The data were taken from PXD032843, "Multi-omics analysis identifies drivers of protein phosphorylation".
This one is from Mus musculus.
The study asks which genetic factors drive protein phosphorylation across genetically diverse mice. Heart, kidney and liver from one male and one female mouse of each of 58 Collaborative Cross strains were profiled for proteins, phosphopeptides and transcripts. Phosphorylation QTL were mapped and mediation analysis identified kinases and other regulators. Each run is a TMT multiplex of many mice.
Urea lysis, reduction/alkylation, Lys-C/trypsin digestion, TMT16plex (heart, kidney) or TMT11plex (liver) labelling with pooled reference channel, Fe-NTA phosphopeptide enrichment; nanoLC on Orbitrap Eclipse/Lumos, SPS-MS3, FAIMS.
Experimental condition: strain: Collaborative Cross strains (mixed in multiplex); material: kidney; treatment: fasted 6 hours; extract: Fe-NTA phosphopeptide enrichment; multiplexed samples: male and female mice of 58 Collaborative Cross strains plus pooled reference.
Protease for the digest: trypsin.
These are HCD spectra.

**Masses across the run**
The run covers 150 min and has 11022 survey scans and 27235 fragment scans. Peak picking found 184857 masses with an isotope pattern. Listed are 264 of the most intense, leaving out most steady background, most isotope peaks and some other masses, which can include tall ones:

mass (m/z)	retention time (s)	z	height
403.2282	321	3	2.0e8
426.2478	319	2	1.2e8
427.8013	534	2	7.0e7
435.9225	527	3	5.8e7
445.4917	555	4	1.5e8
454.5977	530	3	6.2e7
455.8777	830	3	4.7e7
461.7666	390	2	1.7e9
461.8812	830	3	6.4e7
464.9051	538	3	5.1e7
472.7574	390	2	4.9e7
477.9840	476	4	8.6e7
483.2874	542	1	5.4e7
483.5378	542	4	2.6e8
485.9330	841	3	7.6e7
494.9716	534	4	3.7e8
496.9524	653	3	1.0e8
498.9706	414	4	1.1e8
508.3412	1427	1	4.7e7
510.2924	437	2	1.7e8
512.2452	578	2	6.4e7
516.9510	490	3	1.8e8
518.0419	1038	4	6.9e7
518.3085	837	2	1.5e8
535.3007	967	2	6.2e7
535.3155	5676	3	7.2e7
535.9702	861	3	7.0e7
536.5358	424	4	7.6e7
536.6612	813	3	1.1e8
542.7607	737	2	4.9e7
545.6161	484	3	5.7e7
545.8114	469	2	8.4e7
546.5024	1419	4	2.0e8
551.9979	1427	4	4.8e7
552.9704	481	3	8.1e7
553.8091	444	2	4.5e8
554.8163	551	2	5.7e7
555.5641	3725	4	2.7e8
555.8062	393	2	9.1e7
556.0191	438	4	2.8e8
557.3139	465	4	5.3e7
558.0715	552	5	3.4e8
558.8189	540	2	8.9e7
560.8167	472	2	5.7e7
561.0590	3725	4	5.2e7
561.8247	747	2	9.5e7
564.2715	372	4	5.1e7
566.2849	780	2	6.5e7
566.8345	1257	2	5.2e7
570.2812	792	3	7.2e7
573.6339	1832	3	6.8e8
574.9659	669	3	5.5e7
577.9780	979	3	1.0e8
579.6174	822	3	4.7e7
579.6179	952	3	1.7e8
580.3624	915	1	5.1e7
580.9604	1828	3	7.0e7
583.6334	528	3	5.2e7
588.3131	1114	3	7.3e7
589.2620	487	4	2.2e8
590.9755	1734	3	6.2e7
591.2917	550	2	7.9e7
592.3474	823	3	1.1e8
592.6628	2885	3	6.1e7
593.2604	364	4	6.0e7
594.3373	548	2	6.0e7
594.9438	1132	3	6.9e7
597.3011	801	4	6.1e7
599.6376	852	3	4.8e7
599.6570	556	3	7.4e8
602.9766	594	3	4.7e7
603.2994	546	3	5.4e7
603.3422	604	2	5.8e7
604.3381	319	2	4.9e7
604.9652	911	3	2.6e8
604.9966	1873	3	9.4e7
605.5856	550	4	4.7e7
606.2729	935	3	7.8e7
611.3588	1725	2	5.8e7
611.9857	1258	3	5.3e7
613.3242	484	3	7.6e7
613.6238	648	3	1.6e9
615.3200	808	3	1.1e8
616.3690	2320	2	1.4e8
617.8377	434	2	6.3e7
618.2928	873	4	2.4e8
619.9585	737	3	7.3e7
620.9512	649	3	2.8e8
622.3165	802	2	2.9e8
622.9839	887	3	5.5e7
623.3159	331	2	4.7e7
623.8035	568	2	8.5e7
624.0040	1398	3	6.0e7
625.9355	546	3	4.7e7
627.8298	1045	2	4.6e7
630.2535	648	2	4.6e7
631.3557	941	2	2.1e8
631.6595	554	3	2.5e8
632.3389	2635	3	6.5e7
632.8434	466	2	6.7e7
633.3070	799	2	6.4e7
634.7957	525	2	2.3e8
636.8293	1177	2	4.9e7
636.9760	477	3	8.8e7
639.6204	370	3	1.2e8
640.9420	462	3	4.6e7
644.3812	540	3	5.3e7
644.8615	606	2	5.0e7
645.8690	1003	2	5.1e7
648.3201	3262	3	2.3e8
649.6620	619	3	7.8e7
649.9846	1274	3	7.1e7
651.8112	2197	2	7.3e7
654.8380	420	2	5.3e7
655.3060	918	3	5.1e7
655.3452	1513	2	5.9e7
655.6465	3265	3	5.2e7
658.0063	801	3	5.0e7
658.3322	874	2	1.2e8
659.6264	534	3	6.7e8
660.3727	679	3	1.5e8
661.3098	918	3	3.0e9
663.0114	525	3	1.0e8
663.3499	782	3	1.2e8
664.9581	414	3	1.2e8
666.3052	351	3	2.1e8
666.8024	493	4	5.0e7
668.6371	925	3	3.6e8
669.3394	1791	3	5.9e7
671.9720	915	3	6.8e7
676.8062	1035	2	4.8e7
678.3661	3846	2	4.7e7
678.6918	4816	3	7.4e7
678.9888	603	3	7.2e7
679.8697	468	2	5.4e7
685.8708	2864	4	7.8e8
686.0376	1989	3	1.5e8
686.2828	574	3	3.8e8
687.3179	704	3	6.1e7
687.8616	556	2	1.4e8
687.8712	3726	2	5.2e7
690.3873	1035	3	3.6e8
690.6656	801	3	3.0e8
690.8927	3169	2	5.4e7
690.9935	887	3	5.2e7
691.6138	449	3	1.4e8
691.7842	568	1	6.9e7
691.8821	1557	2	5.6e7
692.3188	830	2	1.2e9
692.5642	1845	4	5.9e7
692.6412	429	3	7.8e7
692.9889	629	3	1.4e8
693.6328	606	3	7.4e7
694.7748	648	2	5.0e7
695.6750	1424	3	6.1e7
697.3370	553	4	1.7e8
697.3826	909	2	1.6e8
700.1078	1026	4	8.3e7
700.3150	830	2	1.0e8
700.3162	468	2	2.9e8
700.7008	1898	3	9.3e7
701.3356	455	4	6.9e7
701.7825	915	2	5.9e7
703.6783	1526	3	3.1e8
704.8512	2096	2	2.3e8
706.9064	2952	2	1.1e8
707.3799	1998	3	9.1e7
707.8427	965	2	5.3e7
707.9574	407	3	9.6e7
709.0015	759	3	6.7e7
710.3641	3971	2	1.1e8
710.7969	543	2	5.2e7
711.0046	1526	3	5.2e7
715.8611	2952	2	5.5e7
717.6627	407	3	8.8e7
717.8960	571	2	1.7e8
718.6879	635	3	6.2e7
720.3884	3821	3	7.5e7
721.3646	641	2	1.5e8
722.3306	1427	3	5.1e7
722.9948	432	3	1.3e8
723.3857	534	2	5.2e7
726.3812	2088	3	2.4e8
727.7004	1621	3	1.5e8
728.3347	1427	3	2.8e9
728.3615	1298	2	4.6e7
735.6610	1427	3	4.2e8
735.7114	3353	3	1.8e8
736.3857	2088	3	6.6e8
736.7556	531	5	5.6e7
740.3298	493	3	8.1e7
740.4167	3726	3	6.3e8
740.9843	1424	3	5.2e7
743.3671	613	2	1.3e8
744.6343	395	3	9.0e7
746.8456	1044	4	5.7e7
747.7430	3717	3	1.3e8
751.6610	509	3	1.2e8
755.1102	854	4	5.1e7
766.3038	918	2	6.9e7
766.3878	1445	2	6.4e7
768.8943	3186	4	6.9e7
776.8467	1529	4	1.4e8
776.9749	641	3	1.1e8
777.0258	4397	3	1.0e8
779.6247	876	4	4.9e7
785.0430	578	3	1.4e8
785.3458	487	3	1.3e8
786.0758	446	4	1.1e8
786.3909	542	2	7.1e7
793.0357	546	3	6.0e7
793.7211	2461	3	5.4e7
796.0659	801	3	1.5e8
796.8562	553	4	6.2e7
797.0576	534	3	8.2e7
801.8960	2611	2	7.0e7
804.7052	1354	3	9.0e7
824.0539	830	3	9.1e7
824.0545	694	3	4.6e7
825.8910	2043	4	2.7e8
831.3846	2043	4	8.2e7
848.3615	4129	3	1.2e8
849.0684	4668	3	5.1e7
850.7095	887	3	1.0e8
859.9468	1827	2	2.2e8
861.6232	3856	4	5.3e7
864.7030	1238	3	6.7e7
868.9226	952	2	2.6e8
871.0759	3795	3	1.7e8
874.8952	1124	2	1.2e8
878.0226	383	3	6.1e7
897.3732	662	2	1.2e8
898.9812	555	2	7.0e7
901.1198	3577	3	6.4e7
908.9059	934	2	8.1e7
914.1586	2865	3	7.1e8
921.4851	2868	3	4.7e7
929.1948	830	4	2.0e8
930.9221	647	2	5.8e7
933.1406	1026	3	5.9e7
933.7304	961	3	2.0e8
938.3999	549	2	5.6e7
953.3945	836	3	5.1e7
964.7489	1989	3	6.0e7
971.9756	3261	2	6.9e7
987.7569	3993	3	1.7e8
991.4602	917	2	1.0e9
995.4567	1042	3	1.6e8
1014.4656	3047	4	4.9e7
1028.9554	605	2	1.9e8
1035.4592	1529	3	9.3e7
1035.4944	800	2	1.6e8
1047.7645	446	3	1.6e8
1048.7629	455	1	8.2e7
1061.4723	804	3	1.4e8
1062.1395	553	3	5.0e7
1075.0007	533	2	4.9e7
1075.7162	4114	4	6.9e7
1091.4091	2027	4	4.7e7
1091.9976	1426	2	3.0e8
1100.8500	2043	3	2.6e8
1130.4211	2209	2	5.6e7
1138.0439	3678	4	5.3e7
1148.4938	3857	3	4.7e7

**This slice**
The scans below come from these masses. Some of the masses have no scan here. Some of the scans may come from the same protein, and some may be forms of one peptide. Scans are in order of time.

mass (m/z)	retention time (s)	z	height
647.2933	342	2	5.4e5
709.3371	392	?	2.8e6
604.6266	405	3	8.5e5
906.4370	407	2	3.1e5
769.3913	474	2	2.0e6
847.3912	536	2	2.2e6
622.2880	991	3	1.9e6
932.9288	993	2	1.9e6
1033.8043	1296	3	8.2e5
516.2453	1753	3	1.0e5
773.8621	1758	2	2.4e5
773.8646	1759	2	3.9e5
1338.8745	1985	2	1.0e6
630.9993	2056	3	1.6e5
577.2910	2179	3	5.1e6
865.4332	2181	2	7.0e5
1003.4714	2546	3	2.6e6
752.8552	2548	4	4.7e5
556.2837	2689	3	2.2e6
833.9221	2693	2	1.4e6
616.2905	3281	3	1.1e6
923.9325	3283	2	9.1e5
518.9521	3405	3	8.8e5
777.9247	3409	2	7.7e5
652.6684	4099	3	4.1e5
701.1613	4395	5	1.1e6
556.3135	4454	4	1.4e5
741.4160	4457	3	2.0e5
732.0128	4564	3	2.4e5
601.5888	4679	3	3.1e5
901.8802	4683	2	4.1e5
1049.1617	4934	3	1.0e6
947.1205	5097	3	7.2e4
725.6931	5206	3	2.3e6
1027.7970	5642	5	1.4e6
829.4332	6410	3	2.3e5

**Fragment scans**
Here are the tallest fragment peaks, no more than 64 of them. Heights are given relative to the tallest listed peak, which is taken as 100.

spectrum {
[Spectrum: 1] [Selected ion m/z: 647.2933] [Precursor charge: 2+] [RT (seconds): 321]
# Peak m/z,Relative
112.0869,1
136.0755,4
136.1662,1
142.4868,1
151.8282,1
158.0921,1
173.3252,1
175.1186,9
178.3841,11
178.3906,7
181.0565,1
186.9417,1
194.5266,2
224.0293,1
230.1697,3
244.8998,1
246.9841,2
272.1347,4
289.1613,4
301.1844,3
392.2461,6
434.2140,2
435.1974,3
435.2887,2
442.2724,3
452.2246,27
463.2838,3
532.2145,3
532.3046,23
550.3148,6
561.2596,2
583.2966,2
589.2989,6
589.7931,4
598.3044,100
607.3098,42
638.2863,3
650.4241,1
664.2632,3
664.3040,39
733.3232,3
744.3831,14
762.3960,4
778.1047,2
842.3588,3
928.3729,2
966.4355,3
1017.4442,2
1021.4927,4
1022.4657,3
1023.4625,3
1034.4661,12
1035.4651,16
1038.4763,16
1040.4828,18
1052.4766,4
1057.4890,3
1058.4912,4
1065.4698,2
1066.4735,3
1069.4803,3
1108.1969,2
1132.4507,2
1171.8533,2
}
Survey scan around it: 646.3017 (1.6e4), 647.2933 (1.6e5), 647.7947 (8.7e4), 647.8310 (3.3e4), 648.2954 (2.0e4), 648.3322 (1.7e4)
Sequence: (tmtpro)-SAS(ph)PDYNR (secure, 99%)
Protein: E3 ubiquitin-protein ligase TRIP12 (Trip12, G5E870)
Ion assignments:
precursor-H3PO4++ 598.3044
y(5) 664.3040
y(3) 452.2246
b(3)-H3PO4 532.3046
b(5)-H3PO4 744.3831
y(1) 175.1186
b(1) 392.2461
y(2) 289.1613
y(2)-NH3 272.1347
b(7)-H3PO4 1021.4927
imm(Y) 136.0755
b(2) 463.2838
y(3)-NH3 435.1974
precursor-H2O++ 638.2863
b(5) 842.3588
y(6)-H3PO4 733.3232
a(2) 435.2887
y(3)-H2O 434.2140
y(1)-NH3 158.0921
imm(R-NH3) 112.0869

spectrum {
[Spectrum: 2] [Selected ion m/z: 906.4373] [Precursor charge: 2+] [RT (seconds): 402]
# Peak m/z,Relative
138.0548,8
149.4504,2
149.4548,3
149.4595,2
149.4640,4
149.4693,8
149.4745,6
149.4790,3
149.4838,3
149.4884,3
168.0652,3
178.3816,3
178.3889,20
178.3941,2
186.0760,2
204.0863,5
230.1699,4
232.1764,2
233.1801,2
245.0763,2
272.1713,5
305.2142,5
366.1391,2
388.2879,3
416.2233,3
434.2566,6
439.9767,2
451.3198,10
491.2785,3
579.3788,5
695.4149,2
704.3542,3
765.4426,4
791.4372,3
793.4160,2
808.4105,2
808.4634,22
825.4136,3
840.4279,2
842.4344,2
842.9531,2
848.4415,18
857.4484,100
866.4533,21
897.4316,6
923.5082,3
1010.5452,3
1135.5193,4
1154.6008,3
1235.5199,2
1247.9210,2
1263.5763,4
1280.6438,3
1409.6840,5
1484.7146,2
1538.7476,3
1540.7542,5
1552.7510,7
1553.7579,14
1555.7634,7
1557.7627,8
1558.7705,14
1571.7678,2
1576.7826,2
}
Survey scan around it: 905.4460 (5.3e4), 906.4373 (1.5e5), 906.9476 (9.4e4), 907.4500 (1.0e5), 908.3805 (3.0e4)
Sequence: (tmtpro)-EGS(ph)GSSGTGEQK(tmtpro) (probable, 85%); or (tmtpro)-EGSGS(ph)SGTGEQK(tmtpro) (outside chance, 10%)
Protein: Stress-70 protein, mitochondrial (Hspa9, P38647)
Ion assignments (first sequence):
precursor-H3PO4++ 857.4484
y(1) 451.3198
precursor-H2O++ 897.4316
b(1) 434.2566
y(2) 579.3788
whole tag 305.2142
b(11)-H3PO4 1263.5763
y(4) 765.4426
b(10)-H3PO4 1135.5193
y(11)-H3PO4 1280.6438
y(7) 1010.5452
y(6) 923.5082
y(9) 1154.6008
b(5)-H3PO4 704.3542
b(2) 491.2785

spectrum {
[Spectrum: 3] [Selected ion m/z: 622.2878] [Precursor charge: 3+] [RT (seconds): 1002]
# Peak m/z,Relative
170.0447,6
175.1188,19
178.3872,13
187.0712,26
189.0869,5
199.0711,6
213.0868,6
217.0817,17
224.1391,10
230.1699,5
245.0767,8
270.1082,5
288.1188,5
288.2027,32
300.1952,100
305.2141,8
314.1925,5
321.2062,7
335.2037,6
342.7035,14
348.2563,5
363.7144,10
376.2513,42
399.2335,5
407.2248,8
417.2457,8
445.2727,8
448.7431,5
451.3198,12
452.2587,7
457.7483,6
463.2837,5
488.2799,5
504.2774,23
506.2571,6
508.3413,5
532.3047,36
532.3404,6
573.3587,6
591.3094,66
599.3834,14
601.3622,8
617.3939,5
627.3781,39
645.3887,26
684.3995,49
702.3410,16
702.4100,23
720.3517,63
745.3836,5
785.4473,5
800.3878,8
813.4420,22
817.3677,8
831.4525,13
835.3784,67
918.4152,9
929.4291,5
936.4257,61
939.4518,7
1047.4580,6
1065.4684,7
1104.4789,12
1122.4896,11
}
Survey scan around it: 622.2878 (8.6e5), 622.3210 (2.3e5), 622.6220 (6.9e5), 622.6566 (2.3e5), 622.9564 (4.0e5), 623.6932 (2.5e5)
Sequence: (tmtpro)-ASS(ph)LGETDESSELR (probable, 90%); or (tmtpro)-AS(ph)SLGETDESSELR (outside chance, 5%)
Protein: Serine/threonine-protein kinase N2 (Pkn2, Q8BWW9)
Ion assignments (first sequence):
y(7) 835.3784
y(5) 591.3094
y(6) 720.3517
y(8) 936.4257
b(1) 376.2513
b(3)-H3PO4 532.3047
y(2) 288.2027
int(GE) 187.0712
b(4)-H3PO4 645.3887
y(4) 504.2774
b(5)-H3PO4 702.4100
y(1) 175.1188
int(TD) 217.0817
y(6)-H2O 702.3410
b(6)-H3PO4 831.4525
y(10)-H2O 1104.4789
y(10) 1122.4896
y(8)-H2O 918.4152
int(DE) 245.0767
b(2)-H2O 445.2727
y(7)-H2O 817.3677
b(5) 800.3878
whole tag 305.2141
y(3) 417.2457
y(9) 1065.4684
y(9)-H2O 1047.4580
int(TD-H2O) 199.0711
a(1) 348.2563
int(GET-H2O) 270.1082
b(6) 929.4291
int(TD-CO) 189.0869
int(GET) 288.1188
y(3)-H2O 399.2335
b(2) 463.2837

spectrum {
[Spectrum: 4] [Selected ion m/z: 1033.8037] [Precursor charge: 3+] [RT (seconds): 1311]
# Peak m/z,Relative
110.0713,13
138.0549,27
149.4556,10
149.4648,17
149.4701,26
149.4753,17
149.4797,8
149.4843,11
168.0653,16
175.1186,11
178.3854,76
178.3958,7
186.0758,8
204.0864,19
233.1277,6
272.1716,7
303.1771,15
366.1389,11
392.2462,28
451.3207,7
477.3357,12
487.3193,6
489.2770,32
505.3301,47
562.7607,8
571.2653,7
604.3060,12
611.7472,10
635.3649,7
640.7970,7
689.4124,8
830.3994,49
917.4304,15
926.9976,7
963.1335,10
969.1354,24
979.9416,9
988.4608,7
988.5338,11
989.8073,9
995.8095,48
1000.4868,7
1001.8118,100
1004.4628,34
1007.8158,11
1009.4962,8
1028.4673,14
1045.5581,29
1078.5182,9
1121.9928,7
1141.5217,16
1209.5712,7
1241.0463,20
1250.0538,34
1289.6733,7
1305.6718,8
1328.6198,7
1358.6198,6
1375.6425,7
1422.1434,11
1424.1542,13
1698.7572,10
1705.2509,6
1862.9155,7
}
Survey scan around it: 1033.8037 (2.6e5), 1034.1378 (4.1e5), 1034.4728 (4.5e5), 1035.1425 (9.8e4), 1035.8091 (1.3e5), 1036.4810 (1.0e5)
Sequence: (tmtpro)-SIPSAGGGGGPYGSQDS(ph)VHSSPEDSVGAR (uncertain, 50%); or (tmtpro)-SIPSAGGGGGPYGS(ph)QDSVHSSPEDSVGAR (outside chance, 30%); or (tmtpro)-SIPSAGGGGGPY(ph)GSQDSVHSSPEDSVGAR (outside chance, 15%)
Protein: E3 ubiquitin-protein ligase ZNRF2 (Znrf2, Q71FD5)
Ion assignments (first sequence):
y(8) 830.3994
b(2) 505.3301
y(10) 1004.4628
y(5) 489.2770
b(10) 1045.5581
b(1) 392.2462
y(11) 1141.5217
y(9) 917.4304
y(3) 303.1771
imm(H) 110.0713
y(6) 604.3060
a(2) 477.3357
b(9) 988.5338
y(1) 175.1186
b(4) 689.4124
b(12) 1305.6718
y(11)++ 571.2653
b(2)-H2O 487.3193

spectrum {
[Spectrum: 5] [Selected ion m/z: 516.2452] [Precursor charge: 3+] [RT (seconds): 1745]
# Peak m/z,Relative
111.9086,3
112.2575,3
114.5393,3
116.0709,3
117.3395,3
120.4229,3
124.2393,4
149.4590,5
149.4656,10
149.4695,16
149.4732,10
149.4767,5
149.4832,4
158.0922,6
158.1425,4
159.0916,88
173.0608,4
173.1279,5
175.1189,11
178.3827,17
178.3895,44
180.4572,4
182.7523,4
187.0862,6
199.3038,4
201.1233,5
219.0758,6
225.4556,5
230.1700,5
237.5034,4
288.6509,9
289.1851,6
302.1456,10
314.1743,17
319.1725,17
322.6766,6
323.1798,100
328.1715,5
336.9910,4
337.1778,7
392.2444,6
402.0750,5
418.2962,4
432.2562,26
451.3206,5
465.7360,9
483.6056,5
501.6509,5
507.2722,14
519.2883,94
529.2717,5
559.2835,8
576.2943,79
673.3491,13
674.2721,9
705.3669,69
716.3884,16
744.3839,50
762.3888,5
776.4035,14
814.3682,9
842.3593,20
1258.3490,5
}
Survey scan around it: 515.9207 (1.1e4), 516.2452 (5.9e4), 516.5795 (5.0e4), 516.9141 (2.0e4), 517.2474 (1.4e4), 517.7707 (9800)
Sequence: (tmtpro)-SDS(ph)PAWSLSGR (secure, 99%)
Protein: PR domain zinc finger protein 2 (Prdm2, A2A7B5)
Ion assignments:
y(5) 519.2883
imm(W) 159.0916
b(3)-H3PO4 576.2943
y(6) 705.3669
b(5)-H3PO4 744.3839
y(4) 432.2562
b(5) 842.3593
y(3) 319.1725
y(7) 776.4035
b(2) 507.2722
b(4)-H3PO4 673.3491
y(1) 175.1189
y(3)-NH3 302.1456
b(3) 674.2721
a(5) 814.3682
b(1) 392.2444
y(1)-NH3 158.0922
int(SL) 201.1233
int(SL-CO) 173.1279

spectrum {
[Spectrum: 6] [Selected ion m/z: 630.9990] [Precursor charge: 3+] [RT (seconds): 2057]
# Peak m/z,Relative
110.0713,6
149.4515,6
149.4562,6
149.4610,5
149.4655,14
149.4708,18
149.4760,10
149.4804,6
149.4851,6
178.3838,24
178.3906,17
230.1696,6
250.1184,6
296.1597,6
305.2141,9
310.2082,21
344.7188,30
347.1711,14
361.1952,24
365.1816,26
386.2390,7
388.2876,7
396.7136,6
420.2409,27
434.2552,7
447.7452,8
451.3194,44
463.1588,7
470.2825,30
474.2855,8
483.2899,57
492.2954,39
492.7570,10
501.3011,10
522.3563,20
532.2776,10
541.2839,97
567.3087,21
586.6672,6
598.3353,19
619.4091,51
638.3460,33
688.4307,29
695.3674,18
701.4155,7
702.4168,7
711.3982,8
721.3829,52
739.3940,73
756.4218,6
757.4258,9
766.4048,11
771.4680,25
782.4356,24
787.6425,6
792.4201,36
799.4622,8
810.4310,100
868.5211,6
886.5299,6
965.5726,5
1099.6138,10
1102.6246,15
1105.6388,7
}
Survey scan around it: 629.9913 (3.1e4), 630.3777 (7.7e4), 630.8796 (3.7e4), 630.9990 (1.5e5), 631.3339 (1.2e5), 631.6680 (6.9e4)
Sequence: (tmtpro)-DFATAPPTS(ph)PAK(tmtpro) (secure, 98%)
Protein: Autophagy-related protein 2 homolog B (Atg2b, Q80XK6)
Ion assignments:
b(5) 810.4310
y(7)++ 541.2839
b(4) 739.3940
b(4)-H2O 721.3829
y(3) 619.4091
y(1) 451.3194
y(7)-H3PO4++ 492.2954
b(5)-H2O 792.4201
b(3) 638.3460
y(4)-H3PO4++ 344.7188
y(4)-H3PO4 688.4307
b(1) 420.2409
a(5) 782.4356
b(2) 567.3087
y(3)++ 310.2082
y(2) 522.3563
precursor-H3PO4+++ 598.3353
y(6)++ 492.7570
y(7)-H2O++ 532.2776
whole tag 305.2141
a(4) 711.3982
int(PPTS(ph)) 463.1588
int(PPT) 296.1597
y(6)-H3PO4 886.5299

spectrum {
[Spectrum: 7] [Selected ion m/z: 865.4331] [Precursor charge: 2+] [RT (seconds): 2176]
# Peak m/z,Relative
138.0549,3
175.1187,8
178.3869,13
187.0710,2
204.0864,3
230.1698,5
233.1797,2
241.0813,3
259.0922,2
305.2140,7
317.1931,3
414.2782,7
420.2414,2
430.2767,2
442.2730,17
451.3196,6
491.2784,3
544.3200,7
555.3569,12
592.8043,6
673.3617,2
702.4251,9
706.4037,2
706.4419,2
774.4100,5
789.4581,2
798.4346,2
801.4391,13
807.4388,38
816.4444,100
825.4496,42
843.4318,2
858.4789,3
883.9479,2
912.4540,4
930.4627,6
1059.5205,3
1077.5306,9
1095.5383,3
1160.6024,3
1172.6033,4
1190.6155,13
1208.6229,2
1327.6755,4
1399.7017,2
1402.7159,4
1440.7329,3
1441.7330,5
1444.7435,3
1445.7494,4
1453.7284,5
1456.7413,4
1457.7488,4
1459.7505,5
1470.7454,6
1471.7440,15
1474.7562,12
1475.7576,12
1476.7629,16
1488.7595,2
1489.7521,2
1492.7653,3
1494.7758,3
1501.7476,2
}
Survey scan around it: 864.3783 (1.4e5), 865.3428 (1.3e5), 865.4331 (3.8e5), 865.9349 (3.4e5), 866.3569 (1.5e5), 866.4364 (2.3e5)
Sequence: (tmtpro)-HLFSS(ph)TENLAAR (probable, 95%)
Protein: Rab11 family-interacting protein 1 (Rab11fip1, Q9D620)
Ion assignments:
precursor-H3PO4++ 816.4444
b(1) 442.2730
y(11)-H3PO4 1190.6155
b(2) 555.3569
y(10)-H3PO4 1077.5306
b(3) 702.4251
y(1) 175.1187
a(1) 414.2782
whole tag 305.2140
y(5) 544.3200
y(9)-H3PO4 930.4627
y(7) 774.4100
y(3) 317.1931
b(5)-H3PO4 858.4789
y(8)-H3PO4 843.4318
y(4) 430.2767
y(6) 673.3617
b(4) 789.4581

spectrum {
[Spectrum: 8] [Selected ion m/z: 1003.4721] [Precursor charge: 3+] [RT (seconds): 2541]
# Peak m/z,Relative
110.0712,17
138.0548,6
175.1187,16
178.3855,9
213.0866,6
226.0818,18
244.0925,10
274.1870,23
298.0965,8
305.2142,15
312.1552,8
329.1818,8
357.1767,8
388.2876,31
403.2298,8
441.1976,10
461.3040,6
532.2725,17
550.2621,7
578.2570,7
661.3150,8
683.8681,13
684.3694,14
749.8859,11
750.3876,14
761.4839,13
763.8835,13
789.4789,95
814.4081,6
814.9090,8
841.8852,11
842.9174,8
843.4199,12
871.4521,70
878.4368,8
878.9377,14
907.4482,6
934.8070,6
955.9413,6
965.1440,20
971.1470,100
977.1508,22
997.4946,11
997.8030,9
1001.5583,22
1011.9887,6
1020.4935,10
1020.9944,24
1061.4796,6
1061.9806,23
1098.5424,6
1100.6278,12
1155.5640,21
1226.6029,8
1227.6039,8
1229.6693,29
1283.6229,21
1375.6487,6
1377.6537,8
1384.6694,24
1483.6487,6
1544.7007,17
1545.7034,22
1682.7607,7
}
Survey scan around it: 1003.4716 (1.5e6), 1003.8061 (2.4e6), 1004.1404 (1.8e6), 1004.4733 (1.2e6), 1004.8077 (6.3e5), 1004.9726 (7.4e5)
Sequence: (ac)-SNLK(tmtpro)PDVEHC(cam)TGAGTGS(ph)PLEEEVR (secure, 99%)
Protein: RNA-binding protein with multiple splicing 2 (Rbpms2, Q8VC52)
Ion assignments:
b(4) 789.4789
y(7) 871.4521
b(8) 1229.6693
y(14)-H3PO4 1384.6694
y(2) 274.1870
y(15)-H3PO4 iso1 1545.7034
b(6) 1001.5583
y(13)-H3PO4 1283.6229
y(11)-H3PO4 1155.5640
b(2)-H2O 226.0818
imm(H) 110.0712
y(4) 532.2725
y(15)-H3PO4 1544.7007
y(1) 175.1187
whole tag 305.2142
b(9)++ iso1 684.3694
b(13)++ iso1 878.9377
b(9)++ 683.8681
b(10)++ 763.8835
a(4) 761.4839
b(7) 1100.6278
b(12)++ iso1 843.4199
b(2) 244.0925
int(PDVE) 441.1976
b(17)-H3PO4++ 1020.4935
precursor-NH3+++ 997.8030
y(12)-H3PO4 iso1 1227.6039
b(13)++ 878.4368
b(11)++ iso1 814.9090
a(3) 329.1818
b(3) 357.1767
y(12)-H3PO4 1226.6029
y(5) 661.3150
y(3) 403.2298
b(12)++ 842.9174
int(HC(cam)) 298.0965
int(PDV) 312.1552
int(PDVEH) 578.2570
y(20)-H3PO4++ 1061.4796
b(11)++ 814.4081
y(10)-H3PO4 1098.5424
int(PD) 213.0866

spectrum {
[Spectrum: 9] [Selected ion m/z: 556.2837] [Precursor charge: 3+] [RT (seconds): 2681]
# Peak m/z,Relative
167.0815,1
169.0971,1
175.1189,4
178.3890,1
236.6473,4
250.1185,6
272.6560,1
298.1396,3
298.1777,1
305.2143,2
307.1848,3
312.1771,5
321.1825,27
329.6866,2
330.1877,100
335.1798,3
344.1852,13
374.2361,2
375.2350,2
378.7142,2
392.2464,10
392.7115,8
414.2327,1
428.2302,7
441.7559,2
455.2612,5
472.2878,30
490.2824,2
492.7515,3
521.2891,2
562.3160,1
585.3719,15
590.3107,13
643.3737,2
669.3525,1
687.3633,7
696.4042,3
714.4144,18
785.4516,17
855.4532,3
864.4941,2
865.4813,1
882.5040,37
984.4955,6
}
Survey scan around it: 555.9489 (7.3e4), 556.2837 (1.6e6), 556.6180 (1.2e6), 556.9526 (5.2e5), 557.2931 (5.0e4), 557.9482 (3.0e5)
Sequence: (tmtpro)-SES(ph)PPAELPSLR (secure, 99%)
Protein: E3 ubiquitin-protein ligase TRIP12 (Trip12, G5E870)
Ion assignments:
y(8) 882.5040
y(4) 472.2878
y(6) 714.4144
y(7) 785.4516
y(5) 585.3719
b(3)-H3PO4 590.3107
b(1) 392.2464
b(4)-H3PO4 687.3633
b(7)-H3PO4 984.4955
y(4)-NH3 455.2612
y(1) 175.1189
y(4)++ 236.6473
int(PAE) 298.1396
y(6)-H2O 696.4042
b(6)-H3PO4 855.4532
y(3) 375.2350
y(9)++ 490.2824
whole tag 305.2143
y(8)-H2O 864.4941
y(8)++ 441.7559
b(2) 521.2891
int(LPS) 298.1777
int(PA) 169.0971
y(8)-NH3 865.4813

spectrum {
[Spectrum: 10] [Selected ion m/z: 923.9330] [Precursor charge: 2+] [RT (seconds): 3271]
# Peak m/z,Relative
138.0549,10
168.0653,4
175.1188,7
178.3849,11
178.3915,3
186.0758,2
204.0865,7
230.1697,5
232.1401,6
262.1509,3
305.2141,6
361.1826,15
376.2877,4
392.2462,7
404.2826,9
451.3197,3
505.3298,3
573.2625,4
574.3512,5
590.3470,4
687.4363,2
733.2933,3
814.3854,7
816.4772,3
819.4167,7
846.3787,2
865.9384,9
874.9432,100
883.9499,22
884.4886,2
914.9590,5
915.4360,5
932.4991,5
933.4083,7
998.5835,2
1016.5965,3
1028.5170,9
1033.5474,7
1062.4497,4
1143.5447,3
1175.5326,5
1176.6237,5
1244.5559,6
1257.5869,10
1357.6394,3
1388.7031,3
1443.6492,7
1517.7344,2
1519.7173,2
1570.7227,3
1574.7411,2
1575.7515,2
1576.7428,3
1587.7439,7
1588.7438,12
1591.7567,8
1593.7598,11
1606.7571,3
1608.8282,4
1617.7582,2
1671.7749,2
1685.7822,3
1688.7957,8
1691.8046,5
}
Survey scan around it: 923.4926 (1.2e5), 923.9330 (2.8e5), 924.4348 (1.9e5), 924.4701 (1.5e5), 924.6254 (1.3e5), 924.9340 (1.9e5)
Sequence: (tmtpro)-SLS(ph)IESLC(cam)PDEGR (secure, 99%)
Protein: StAR-related lipid transfer protein 8 (Stard8, Q8K031)
Ion assignments:
precursor-H3PO4++ 874.9432
y(3) 361.1826
y(8) 933.4083
b(1) 392.2462
y(1) 175.1188
y(2) 232.1401
whole tag 305.2141
y(11)-H3PO4 1244.5559
b(3)-H3PO4 574.3512
y(10) 1175.5326
b(8)-H3PO4 1176.6237
y(5) 573.2625
y(9) 1062.4497
b(2) 505.3298
b(5)-H3PO4 816.4772
y(12)-H3PO4 1357.6394
y(6) 733.2933
b(7)-H3PO4 1016.5965
b(10)-H3PO4 1388.7031
b(4)-H3PO4 687.4363
b(11)-H3PO4 1517.7344
y(7) 846.3787

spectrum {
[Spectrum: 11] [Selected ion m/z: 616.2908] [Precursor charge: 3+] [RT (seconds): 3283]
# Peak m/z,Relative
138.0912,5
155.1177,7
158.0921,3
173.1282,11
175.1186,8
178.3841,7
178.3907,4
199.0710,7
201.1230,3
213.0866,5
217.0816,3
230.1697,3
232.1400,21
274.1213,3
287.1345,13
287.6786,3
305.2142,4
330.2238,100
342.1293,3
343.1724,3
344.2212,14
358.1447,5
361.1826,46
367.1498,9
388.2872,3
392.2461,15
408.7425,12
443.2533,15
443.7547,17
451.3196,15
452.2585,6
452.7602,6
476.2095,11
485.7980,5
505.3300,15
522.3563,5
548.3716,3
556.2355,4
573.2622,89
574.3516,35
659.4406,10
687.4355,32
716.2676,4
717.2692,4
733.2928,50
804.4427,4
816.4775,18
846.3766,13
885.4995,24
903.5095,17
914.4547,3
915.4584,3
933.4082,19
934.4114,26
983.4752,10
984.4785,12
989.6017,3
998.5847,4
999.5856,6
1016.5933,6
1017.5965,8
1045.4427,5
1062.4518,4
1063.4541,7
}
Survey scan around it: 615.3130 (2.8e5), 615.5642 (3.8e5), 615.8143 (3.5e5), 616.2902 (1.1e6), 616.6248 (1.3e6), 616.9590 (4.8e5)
Same neutral mass as scan 10, in a different charge state and at about the same time. The peaks in common include that scan's y(1), y(2), y(3), y(5), y(6), y(7), y(8) and y(9).
Sequence: (tmtpro)-SLS(ph)IESLC(cam)PDEGR (secure, 99%)
Protein: StAR-related lipid transfer protein 8 (Stard8, Q8K031)
Ion assignments:
y(5) 573.2622
y(6) 733.2928
y(3) 361.1826
b(3)-H3PO4 574.3516
b(4)-H3PO4 687.4355
y(2) 232.1400
y(8) 933.4082
b(5)-H3PO4 816.4775
b(6)-H3PO4 903.5095
b(1) 392.2461
int(IESL) 443.2533
b(2) 505.3300
y(7) 846.3766
y(5)++ 287.1345
b(6)-H2O iso1 984.4785
int(SL-CO) 173.1282
y(4) 476.2095
b(6)-H2O 983.4752
y(6)++ 367.1498
y(1) 175.1186
int(ES-H2O) 199.0710
b(7)-H3PO4 1016.5933
y(6)-H2O++ 358.1447
int(PD) 213.0866
whole tag 305.2142
y(9) 1062.4518
y(5)-NH3 556.2355
y(6)-NH3 716.2676
int(ES) 217.0816
int(SL) 201.1230
b(5) iso1 915.4584
int(PDE) 342.1293
b(5) 914.4547
int(LC(cam)) 274.1213
y(1)-NH3 158.0921
y(3)-H2O 343.1724

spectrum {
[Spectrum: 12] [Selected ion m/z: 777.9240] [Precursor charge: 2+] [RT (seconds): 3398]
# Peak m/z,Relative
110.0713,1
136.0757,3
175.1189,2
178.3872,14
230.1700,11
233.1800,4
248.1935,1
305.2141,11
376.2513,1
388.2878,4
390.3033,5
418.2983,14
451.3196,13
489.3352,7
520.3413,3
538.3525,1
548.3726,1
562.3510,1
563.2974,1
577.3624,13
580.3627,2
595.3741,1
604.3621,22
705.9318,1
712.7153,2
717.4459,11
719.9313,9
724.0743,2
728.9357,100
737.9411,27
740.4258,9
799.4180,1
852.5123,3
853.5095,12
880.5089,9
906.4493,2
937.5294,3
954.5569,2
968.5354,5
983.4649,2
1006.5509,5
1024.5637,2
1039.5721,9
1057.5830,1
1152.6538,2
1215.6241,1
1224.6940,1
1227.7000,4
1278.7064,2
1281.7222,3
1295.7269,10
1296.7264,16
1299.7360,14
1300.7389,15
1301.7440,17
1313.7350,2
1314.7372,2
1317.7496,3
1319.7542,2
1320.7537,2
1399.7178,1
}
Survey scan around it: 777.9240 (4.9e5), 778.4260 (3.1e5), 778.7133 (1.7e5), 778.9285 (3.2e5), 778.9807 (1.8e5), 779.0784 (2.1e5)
Sequence: (tmtpro)-LADLYGS(ph)K(tmtpro) (secure, 99%)
Protein: Cadherin-11 (Cdh11, P55288)
Ion assignments:
precursor-H3PO4++ 728.9357
b(3) 604.3621
b(1) 418.2983
y(1) 451.3196
y(3)-H3PO4 577.3624
y(5)-H3PO4 853.5095
whole tag 305.2141
b(4) 717.4459
b(5) 880.5089
y(7)-H3PO4 1039.5721
y(4)-H3PO4 740.4258
b(2) 489.3352
y(6)-H3PO4 968.5354
b(7)-H3PO4 1006.5509
a(1) 390.3033
a(5) 852.5123
b(6) 937.5294
y(2)-H3PO4 520.3413
imm(Y) 136.0757

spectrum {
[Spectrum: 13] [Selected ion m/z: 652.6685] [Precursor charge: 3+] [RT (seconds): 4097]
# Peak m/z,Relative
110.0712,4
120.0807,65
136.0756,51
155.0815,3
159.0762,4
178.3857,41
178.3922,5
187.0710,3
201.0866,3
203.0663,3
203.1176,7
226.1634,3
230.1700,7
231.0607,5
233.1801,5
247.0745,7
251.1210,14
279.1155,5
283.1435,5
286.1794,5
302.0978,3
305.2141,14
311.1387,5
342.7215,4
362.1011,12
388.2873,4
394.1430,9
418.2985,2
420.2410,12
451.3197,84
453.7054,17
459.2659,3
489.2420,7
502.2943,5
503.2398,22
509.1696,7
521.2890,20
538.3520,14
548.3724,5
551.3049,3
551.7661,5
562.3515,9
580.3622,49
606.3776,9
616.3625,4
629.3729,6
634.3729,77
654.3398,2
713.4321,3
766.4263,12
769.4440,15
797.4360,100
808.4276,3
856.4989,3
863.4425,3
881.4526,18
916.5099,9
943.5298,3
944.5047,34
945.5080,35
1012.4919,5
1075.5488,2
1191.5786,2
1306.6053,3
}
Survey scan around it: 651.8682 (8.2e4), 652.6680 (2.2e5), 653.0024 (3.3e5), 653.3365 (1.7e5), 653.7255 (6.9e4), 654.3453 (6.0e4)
Sequence: (tmtpro)-DTLYFMDDAEK(tmtpro) (secure, 99%)
Protein: Long-chain fatty acid transport protein 2 (Slc27a2, O35488)
Ion assignments:
b(4) 797.4360
y(1) 451.3197
b(3) 634.3729
imm(F) 120.0807
imm(Y) 136.0756
y(2) 580.3622
b(5) iso1 945.5080
b(5) 944.5047
b(2) 521.2890
y(5) 881.4526
a(4) 769.4440
int(FM-CO) 251.1210
whole tag 305.2141
y(4) 766.4263
int(MDD) 362.1011
b(1) 420.2410
int(FMD) 394.1430
a(3) 606.3776
a(5) 916.5099
y(2)-H2O 562.3515
int(FMDD) 509.1696
int(MD) 247.0745
int(FM) 279.1155
int(DD) 231.0607
int(YF-CO) 283.1435
y(6) 1012.4919
int(YF) 311.1387
b(3)-H2O 616.3625
int(DA-CO) 159.0762
int(DA) 187.0710
int(AE) 201.0866
y(5)-H2O 863.4425
y(1)++ 226.1634
int(DD-CO) 203.0663
int(DDA) 302.0978
b(6) 1075.5488

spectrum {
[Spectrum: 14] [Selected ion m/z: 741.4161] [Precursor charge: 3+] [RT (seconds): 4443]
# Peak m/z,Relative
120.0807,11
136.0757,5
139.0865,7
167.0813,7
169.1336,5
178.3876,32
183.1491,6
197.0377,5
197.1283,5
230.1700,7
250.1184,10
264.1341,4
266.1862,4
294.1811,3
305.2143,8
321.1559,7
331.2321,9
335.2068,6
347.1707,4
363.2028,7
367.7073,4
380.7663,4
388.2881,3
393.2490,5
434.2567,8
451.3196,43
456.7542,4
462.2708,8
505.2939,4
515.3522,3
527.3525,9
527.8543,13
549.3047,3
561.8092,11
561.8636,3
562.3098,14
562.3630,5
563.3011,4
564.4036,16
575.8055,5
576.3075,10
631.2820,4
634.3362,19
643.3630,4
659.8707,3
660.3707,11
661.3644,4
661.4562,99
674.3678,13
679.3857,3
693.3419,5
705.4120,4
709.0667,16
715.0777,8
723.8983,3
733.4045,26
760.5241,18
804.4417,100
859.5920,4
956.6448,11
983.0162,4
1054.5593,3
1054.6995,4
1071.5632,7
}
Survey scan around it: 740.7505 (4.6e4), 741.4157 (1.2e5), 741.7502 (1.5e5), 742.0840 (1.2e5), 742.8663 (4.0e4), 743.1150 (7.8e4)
Sequence: (tmtpro)-EAEVAPTS(ph)PPVVPLK(tmtpro) (probable, 95%)
Protein: KAT8 regulatory NSL complex subunit 1 (Kansl1, Q80TG1)
Ion assignments:
b(5) 804.4417
y(3) 661.4562
y(1) 451.3196
b(4) 733.4045
b(3) 634.3362
y(4) 760.5241
y(2) 564.4036
y(6) 956.6448
y(7)++ 527.3525
y(3)++ 331.2321
b(1) 434.2567
whole tag 305.2143
b(8)-H3PO4 1071.5632
int(PPVV) 393.2490
int(PV) 197.1283
int(PV-CO) 169.1336
b(2) 505.2939
a(4) 705.4120
y(4)++ 380.7663
y(5) 859.5920
int(PPV) 294.1811
y(8)-H3PO4++ 561.8636

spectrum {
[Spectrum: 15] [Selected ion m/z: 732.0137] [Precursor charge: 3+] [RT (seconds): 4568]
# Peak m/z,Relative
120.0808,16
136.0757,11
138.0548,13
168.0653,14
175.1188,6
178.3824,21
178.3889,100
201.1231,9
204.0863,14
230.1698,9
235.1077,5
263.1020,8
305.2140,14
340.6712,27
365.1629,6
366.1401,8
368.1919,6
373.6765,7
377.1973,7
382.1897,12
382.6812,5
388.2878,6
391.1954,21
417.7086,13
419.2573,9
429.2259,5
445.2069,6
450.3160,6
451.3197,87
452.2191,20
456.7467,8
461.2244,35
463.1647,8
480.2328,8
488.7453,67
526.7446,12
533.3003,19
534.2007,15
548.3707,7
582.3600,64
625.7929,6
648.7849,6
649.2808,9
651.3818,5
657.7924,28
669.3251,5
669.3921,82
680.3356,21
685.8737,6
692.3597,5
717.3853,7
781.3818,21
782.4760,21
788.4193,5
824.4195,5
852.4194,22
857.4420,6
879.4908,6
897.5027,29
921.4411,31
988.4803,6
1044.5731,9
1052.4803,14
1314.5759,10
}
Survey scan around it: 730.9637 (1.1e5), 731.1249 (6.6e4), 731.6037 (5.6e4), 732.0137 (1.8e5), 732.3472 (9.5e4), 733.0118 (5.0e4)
Sequence: (tmtpro)-NNM(ox)TAS(ph)MFDLSMK(tmtpro) (secure, 98%)
Protein: Rab11 family-interacting protein 1 (Rab11fip1, Q9D620) (or a close relative)
Ion assignments:
y(1) 451.3197
y(3) 669.3921
y(2) 582.3600
b(6)-H3PO4 921.4411
y(5) 897.5027
b(5) 852.4194
b(3) 680.3356
b(4) 781.3818
y(4) 782.4760
b(2) 533.3003
imm(F) 120.0808
b(7)-H3PO4 1052.4803
whole tag 305.2140
b(9)-H3PO4 1314.5759
y(6) 1044.5731
int(LS) 201.1231
b(1) 419.2573
int(FD) 263.1020
b(4)-CH4SO 717.3853
y(5)-H2O 879.4908
b(5)-CH4SO 788.4193
y(3)-H2O 651.3818
int(FD-CO) 235.1077
a(5) 824.4195

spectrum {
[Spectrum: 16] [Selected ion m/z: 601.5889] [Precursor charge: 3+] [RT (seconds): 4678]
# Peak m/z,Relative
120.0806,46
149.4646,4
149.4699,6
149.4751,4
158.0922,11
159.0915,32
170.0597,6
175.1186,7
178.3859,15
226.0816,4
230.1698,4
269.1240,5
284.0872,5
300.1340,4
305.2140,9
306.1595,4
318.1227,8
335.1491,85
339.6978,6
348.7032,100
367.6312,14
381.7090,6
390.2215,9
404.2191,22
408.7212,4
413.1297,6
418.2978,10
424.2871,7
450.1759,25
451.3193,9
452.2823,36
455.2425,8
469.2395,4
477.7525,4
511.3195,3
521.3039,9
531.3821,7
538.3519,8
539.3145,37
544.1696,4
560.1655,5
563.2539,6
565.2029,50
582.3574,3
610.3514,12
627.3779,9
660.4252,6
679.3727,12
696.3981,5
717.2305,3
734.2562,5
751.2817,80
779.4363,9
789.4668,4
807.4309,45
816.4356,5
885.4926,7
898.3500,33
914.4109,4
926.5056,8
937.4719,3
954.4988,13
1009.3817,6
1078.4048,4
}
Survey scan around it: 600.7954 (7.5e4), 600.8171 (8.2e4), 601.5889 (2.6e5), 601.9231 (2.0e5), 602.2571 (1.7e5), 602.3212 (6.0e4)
Sequence: (tmtpro)-FSAS(ph)QFWDDC(cam)R (secure, 99%)
Protein: Long-chain fatty acid transport protein 2 (Slc27a2, O35488)
Ion assignments:
y(2) 335.1491
y(5) 751.2817
y(4) 565.2029
imm(F) 120.0806
b(5)-H3PO4 807.4309
b(2) 539.3145
b(1) 452.2823
y(6) 898.3500
imm(W) 159.0915
y(3) 450.1759
y(5)-NH3++ 367.6312
b(6)-H3PO4 954.4988
b(3) 610.3514
b(4)-H3PO4 679.3727
y(1)-NH3 158.0922
b(2)-H2O 521.3039
whole tag 305.2140
y(2)-NH3 318.1227
y(1) 175.1186
a(1) 424.2871
y(7)-NH3 1009.3817
y(5)-NH3 734.2562
a(3) 582.3574
a(2) 511.3195

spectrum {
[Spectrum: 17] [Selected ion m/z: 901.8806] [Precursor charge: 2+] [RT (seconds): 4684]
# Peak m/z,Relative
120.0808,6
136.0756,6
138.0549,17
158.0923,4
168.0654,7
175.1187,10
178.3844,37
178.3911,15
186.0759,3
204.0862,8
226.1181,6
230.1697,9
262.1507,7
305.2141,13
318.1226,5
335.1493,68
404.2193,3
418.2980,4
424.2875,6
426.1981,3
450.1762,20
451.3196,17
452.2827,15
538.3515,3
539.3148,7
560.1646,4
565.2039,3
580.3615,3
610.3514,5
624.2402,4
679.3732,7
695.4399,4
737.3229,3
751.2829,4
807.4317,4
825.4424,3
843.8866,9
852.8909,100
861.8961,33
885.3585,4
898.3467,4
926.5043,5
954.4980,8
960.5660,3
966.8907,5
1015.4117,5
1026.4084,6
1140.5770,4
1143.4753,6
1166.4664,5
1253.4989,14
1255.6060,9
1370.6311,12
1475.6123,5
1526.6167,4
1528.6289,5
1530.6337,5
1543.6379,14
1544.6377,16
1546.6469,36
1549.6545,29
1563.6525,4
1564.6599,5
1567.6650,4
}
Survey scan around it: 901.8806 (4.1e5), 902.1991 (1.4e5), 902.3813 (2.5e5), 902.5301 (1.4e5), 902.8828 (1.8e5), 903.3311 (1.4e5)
Same neutral mass as scan 16, at another charge and at about the same time. The peaks in common include scan 16's b(2), b(3), y(1), y(2), y(3), y(4), y(5) and y(6).
Sequence: (tmtpro)-FSAS(ph)QFWDDC(cam)R (secure, 99%)
Protein: Long-chain fatty acid transport protein 2 (Slc27a2, O35488)
Ion assignments:
precursor-H3PO4++ 852.8909
y(2) 335.1493
y(3) 450.1762
b(1) 452.2827
y(10)-H3PO4 1253.4989
whole tag 305.2141
b(9)-H3PO4 1370.6311
y(1) 175.1187
b(8)-H3PO4 1255.6060
b(6)-H3PO4 954.4980
b(4)-H3PO4 679.3732
b(2) 539.3148
a(1) 424.2875
imm(F) 120.0808
y(7) 1026.4084
y(2)-NH3 318.1226
b(3) 610.3514
y(9)-H3PO4 1166.4664
y(6) 898.3467
b(5)-H3PO4 807.4317
y(1)-NH3 158.0923
b(7)-H3PO4 1140.5770
y(5) 751.2829
y(4) 565.2039

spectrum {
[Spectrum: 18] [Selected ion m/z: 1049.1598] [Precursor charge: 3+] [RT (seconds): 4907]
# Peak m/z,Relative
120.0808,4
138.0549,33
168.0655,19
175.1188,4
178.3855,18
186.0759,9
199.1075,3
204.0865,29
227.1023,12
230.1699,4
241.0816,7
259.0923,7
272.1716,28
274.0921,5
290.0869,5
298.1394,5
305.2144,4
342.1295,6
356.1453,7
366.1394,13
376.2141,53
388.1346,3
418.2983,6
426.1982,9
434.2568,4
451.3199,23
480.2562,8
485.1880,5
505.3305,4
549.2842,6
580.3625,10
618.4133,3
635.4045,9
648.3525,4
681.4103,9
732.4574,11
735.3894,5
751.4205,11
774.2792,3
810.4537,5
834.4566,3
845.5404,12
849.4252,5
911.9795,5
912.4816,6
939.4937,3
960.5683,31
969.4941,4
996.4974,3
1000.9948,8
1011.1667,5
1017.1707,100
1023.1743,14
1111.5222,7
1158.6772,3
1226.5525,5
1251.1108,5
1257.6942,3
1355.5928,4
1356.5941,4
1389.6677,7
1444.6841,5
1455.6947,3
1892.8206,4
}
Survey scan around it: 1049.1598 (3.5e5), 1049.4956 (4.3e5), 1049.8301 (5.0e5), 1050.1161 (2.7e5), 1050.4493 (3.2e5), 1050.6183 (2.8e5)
Sequence: (tmtpro)-EDVSNFDDEFTSEAPILT(ph)PPREPR (favoured, 80%); or (tmtpro)-EDVSNFDDEFTS(ph)EAPILTPPREPR (outside chance, 15%); or (tmtpro)-EDVSNFDDEFT(ph)SEAPILTPPREPR (outside chance, 5%)
Protein: Serine/threonine-protein kinase N2 (Pkn2, Q8BWW9)
Ion assignments (first sequence):
y(6)++ 376.2141
y(2) 272.1716
y(6) 751.4205
int(PPRE) 480.2562
b(7) 1111.5222
b(2) 549.2842
b(5) 849.4252
int(EAP) 298.1394
b(8) 1226.5525
b(4) 735.3894
imm(F) 120.0808
b(3) 648.3525
b(9) iso1 1356.5941
b(1) 434.2568
b(9) 1355.5928
y(1) 175.1188
whole tag 305.2144
b(6) 996.4974
y(7)-H3PO4 834.4566

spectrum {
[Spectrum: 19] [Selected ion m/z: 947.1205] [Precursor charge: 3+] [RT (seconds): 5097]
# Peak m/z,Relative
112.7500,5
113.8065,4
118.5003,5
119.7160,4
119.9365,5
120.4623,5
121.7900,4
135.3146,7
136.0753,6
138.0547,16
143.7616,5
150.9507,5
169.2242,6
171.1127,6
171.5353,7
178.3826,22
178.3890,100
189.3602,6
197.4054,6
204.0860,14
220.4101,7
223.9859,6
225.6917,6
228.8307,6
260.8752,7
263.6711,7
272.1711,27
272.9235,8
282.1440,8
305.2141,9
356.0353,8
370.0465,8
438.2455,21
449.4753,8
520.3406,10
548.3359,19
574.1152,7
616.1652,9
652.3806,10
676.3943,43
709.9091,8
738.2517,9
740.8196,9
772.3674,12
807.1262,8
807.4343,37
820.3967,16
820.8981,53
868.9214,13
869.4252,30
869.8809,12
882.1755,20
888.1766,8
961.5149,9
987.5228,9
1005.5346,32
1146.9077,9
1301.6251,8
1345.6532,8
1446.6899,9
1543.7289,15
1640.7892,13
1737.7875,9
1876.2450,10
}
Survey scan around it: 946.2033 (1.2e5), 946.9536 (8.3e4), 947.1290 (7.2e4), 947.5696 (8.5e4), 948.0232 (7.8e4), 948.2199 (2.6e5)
Sequence: (tmtpro)-SGVQMPTPPPSGYNAWDTLPS(ph)PR (probable, 85%)
Protein: Ankyrin repeat and IBR domain-containing protein 1 (Ankib1, Q6ZPS6)
Ion assignments:
b(4) 676.3943
b(5) 807.4343
b(7) 1005.5346
y(2) 272.1711
y(4)-H3PO4 438.2455
b(3) 548.3359
y(15)-H3PO4++ 820.3967
y(16)-H3PO4++ 868.9214
y(6)-H3PO4 652.3806
a(3) 520.3406
b(7)-H2O 987.5228
whole tag 305.2141
y(11)-H3PO4 1301.6251
int(PPS) 282.1440
imm(Y) 136.0753

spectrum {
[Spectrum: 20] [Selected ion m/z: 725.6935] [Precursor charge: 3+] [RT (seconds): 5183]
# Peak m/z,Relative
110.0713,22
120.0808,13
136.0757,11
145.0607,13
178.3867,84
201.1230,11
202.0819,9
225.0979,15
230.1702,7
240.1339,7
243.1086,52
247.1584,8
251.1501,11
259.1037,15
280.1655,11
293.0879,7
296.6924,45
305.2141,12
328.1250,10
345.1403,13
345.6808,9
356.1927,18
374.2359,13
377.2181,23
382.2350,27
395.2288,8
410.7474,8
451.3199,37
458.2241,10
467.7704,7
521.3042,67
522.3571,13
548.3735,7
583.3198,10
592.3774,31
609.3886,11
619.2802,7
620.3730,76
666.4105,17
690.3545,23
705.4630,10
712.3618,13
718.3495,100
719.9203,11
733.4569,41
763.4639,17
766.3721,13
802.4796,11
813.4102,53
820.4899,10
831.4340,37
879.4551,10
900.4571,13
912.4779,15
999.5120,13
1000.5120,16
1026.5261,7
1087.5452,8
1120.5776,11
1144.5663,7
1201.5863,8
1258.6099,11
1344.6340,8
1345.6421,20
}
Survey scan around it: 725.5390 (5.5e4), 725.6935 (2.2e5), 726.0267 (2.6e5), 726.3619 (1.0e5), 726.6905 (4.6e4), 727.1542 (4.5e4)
Sequence: (tmtpro)-S(ph)FVISGGGSSVTENILHS (secure, 99%)
Protein: Extracellular calcium-sensing receptor (Casr, Q9QY96)
Ion assignments:
b(3) 718.3495
b(3)-H3PO4 620.3730
b(2)-H3PO4 521.3042
y(7) 813.4102
y(2) 243.1086
b(4)-H3PO4 733.4569
b(4) 831.4340
a(3) 690.3545
imm(H) 110.0713
y(3) 356.1927
int(SGGG) 259.1037
y(8) 912.4779
y(2)-H2O 225.0979
imm(F) 120.0808
y(6) 712.3618
b(5)-H2O 900.4571
int(SG) 145.0607
int(TEN) 345.1403
y(9) 999.5120
whole tag 305.2141
int(LH) 251.1501
int(IS) 201.1230
int(TENI) 458.2241
y(5) 583.3198
b(5)-H3PO4 820.4899
int(SGG) 202.0819
y(14) 1344.6340
b(2) 619.2802

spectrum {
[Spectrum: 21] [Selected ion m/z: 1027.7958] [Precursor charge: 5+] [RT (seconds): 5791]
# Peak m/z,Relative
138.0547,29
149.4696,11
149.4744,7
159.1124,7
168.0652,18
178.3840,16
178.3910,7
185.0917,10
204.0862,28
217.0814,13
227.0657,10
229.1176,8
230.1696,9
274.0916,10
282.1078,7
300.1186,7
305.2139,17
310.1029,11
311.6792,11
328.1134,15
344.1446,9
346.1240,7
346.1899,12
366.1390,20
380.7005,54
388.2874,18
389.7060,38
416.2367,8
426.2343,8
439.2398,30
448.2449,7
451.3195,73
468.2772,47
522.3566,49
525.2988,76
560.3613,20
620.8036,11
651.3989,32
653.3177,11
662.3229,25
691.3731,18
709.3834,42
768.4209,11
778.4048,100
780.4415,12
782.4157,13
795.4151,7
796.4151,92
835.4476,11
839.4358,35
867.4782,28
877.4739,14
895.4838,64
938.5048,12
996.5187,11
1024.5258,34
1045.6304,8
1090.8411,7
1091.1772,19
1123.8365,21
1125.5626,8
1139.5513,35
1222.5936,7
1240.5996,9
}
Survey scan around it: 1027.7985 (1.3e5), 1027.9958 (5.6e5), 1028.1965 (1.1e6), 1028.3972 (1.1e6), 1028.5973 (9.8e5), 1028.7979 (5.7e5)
Sequence: unassigned

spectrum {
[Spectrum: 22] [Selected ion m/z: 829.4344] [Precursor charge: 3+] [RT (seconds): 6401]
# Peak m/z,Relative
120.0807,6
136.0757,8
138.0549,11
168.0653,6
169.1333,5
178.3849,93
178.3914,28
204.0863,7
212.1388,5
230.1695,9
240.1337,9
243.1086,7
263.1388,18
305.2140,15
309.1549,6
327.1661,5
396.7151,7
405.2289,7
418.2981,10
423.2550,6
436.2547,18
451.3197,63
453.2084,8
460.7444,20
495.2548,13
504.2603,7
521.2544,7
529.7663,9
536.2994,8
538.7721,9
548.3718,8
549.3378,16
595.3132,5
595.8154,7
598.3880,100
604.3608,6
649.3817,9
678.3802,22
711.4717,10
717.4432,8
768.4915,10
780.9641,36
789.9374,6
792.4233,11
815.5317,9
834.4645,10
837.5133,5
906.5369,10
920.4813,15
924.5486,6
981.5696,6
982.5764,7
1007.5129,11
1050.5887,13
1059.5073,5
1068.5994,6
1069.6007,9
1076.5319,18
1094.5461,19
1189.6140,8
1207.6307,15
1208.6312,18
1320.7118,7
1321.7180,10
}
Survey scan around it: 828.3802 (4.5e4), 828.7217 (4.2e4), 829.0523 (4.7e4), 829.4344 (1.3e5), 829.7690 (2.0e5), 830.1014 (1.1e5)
Sequence: (tmtpro)-MLENQSSLLSGSS(ph)GIFK(tmtpro) (favoured, 75%); or (tmtpro)-MLENQSSLLSGS(ph)SGIFK(tmtpro) (outside chance, 20%)
Protein: Monocarboxylate transporter 10 (Slc16a10, Q3U9N9)
Ion assignments (first sequence):
y(2) 598.3880
y(1) 451.3197
b(3) 678.3802
b(7) 1094.5461
b(1) 436.2547
b(7)-H2O 1076.5319
b(8) iso1 1208.6312
b(2) 549.3378
b(8) 1207.6307
whole tag 305.2140
b(5) 920.4813
b(6) 1007.5129
b(4) 792.4233
y(4) 768.4915
b(9) iso1 1321.7180
y(3) 711.4717
b(8)-H2O 1189.6140
b(9) 1320.7118
int(NQ) 243.1086
y(7)-H3PO4 iso1 982.5764
y(6)-H3PO4 924.5486
y(8)-H3PO4 1068.5994
imm(F) 120.0807
y(7)-H3PO4 981.5696
y(5)-H3PO4 837.5133

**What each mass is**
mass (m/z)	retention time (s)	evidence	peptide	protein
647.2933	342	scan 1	(tmtpro)-SAS(ph)PDYNR	Trip12
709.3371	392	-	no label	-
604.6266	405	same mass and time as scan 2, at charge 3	(tmtpro)-EGS(ph)GSSGTGEQK(tmtpro) (site uncertain)	Hspa9
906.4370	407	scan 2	(tmtpro)-EGS(ph)GSSGTGEQK(tmtpro) (site uncertain)	Hspa9
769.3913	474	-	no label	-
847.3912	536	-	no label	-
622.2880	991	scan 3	(tmtpro)-ASS(ph)LGETDESSELR (site uncertain)	Pkn2
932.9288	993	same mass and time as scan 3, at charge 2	(tmtpro)-ASS(ph)LGETDESSELR (site uncertain)	Pkn2
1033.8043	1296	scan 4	(tmtpro)-SIPSAGGGGGPYGSQDS(ph)VHSSPEDSVGAR (site uncertain)	Znrf2
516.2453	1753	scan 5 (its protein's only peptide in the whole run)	(tmtpro)-SDS(ph)PAWSLSGR	Prdm2 (rests on one peptide)
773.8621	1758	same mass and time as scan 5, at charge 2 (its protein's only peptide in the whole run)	(tmtpro)-SDS(ph)PAWSLSGR	Prdm2 (rests on one peptide)
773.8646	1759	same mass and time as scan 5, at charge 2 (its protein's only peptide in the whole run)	(tmtpro)-SDS(ph)PAWSLSGR	Prdm2 (rests on one peptide)
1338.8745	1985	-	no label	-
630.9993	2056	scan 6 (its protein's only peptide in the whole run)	(tmtpro)-DFATAPPTS(ph)PAK(tmtpro)	Atg2b (rests on one peptide)
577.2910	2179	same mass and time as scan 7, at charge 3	(tmtpro)-HLFSS(ph)TENLAAR	Rab11fip1
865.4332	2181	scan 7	(tmtpro)-HLFSS(ph)TENLAAR	Rab11fip1
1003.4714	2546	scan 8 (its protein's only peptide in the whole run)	(ac)-SNLK(tmtpro)PDVEHC(cam)TGAGTGS(ph)PLEEEVR	Rbpms2 (rests on one peptide)
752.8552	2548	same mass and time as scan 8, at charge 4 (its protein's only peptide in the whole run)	(ac)-SNLK(tmtpro)PDVEHC(cam)TGAGTGS(ph)PLEEEVR	Rbpms2 (rests on one peptide)
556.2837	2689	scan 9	(tmtpro)-SES(ph)PPAELPSLR	Trip12
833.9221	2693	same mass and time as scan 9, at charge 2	(tmtpro)-SES(ph)PPAELPSLR	Trip12
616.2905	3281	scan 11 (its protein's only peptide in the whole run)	(tmtpro)-SLS(ph)IESLC(cam)PDEGR	Stard8 (rests on one peptide)
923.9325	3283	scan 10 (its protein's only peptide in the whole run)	(tmtpro)-SLS(ph)IESLC(cam)PDEGR	Stard8 (rests on one peptide)
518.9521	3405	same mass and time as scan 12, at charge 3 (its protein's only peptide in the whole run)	(tmtpro)-LADLYGS(ph)K(tmtpro)	Cdh11 (rests on one peptide)
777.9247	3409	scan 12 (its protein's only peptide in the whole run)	(tmtpro)-LADLYGS(ph)K(tmtpro)	Cdh11 (rests on one peptide)
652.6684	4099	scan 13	(tmtpro)-DTLYFMDDAEK(tmtpro)	Slc27a2
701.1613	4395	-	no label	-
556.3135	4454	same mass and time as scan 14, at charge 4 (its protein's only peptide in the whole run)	(tmtpro)-EAEVAPTS(ph)PPVVPLK(tmtpro)	Kansl1 (rests on one peptide)
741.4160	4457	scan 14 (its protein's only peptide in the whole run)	(tmtpro)-EAEVAPTS(ph)PPVVPLK(tmtpro)	Kansl1 (rests on one peptide)
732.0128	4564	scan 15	(tmtpro)-NNM(ox)TAS(ph)MFDLSMK(tmtpro)	Rab11fip1 (or a close relative)
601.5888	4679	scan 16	(tmtpro)-FSAS(ph)QFWDDC(cam)R	Slc27a2
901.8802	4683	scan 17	(tmtpro)-FSAS(ph)QFWDDC(cam)R	Slc27a2
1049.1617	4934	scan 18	(tmtpro)-EDVSNFDDEFTSEAPILT(ph)PPREPR (site uncertain)	Pkn2
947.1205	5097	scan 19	(tmtpro)-SGVQMPTPPPSGYNAWDTLPS(ph)PR	Ankib1
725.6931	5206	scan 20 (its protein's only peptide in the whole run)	(tmtpro)-S(ph)FVISGGGSSVTENILHS	Casr (rests on one peptide)
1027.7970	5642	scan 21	no label	-
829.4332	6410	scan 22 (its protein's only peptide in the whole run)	(tmtpro)-MLENQSSLLSGSS(ph)GIFK(tmtpro) (site uncertain)	Slc16a10 (rests on one peptide)

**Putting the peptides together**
- Scans 1 and 9: 2 peptides of E3 ubiquitin-protein ligase TRIP12 (Trip12, G5E870). These scans cover residues 75-82 and 310-321 of its 2025 residues.
- Scans 3 and 18: 2 peptides of Serine/threonine-protein kinase N2 (Pkn2, Q8BWW9). These scans cover residues 580-593 and 940-963 of its 983 residues.
- Scans 7 and 15: 2 peptides of Rab11 family-interacting protein 1 (Rab11fip1, Q9D620). These scans cover residues 153-165 and 354-365 of its 645 residues. 1 of the peptides could also come from a close relative.
- Scans 13, 16 and 17: 2 peptides of Long-chain fatty acid transport protein 2 (Slc27a2, O35488). These scans cover residues 292-302 and 590-600 of its 620 residues.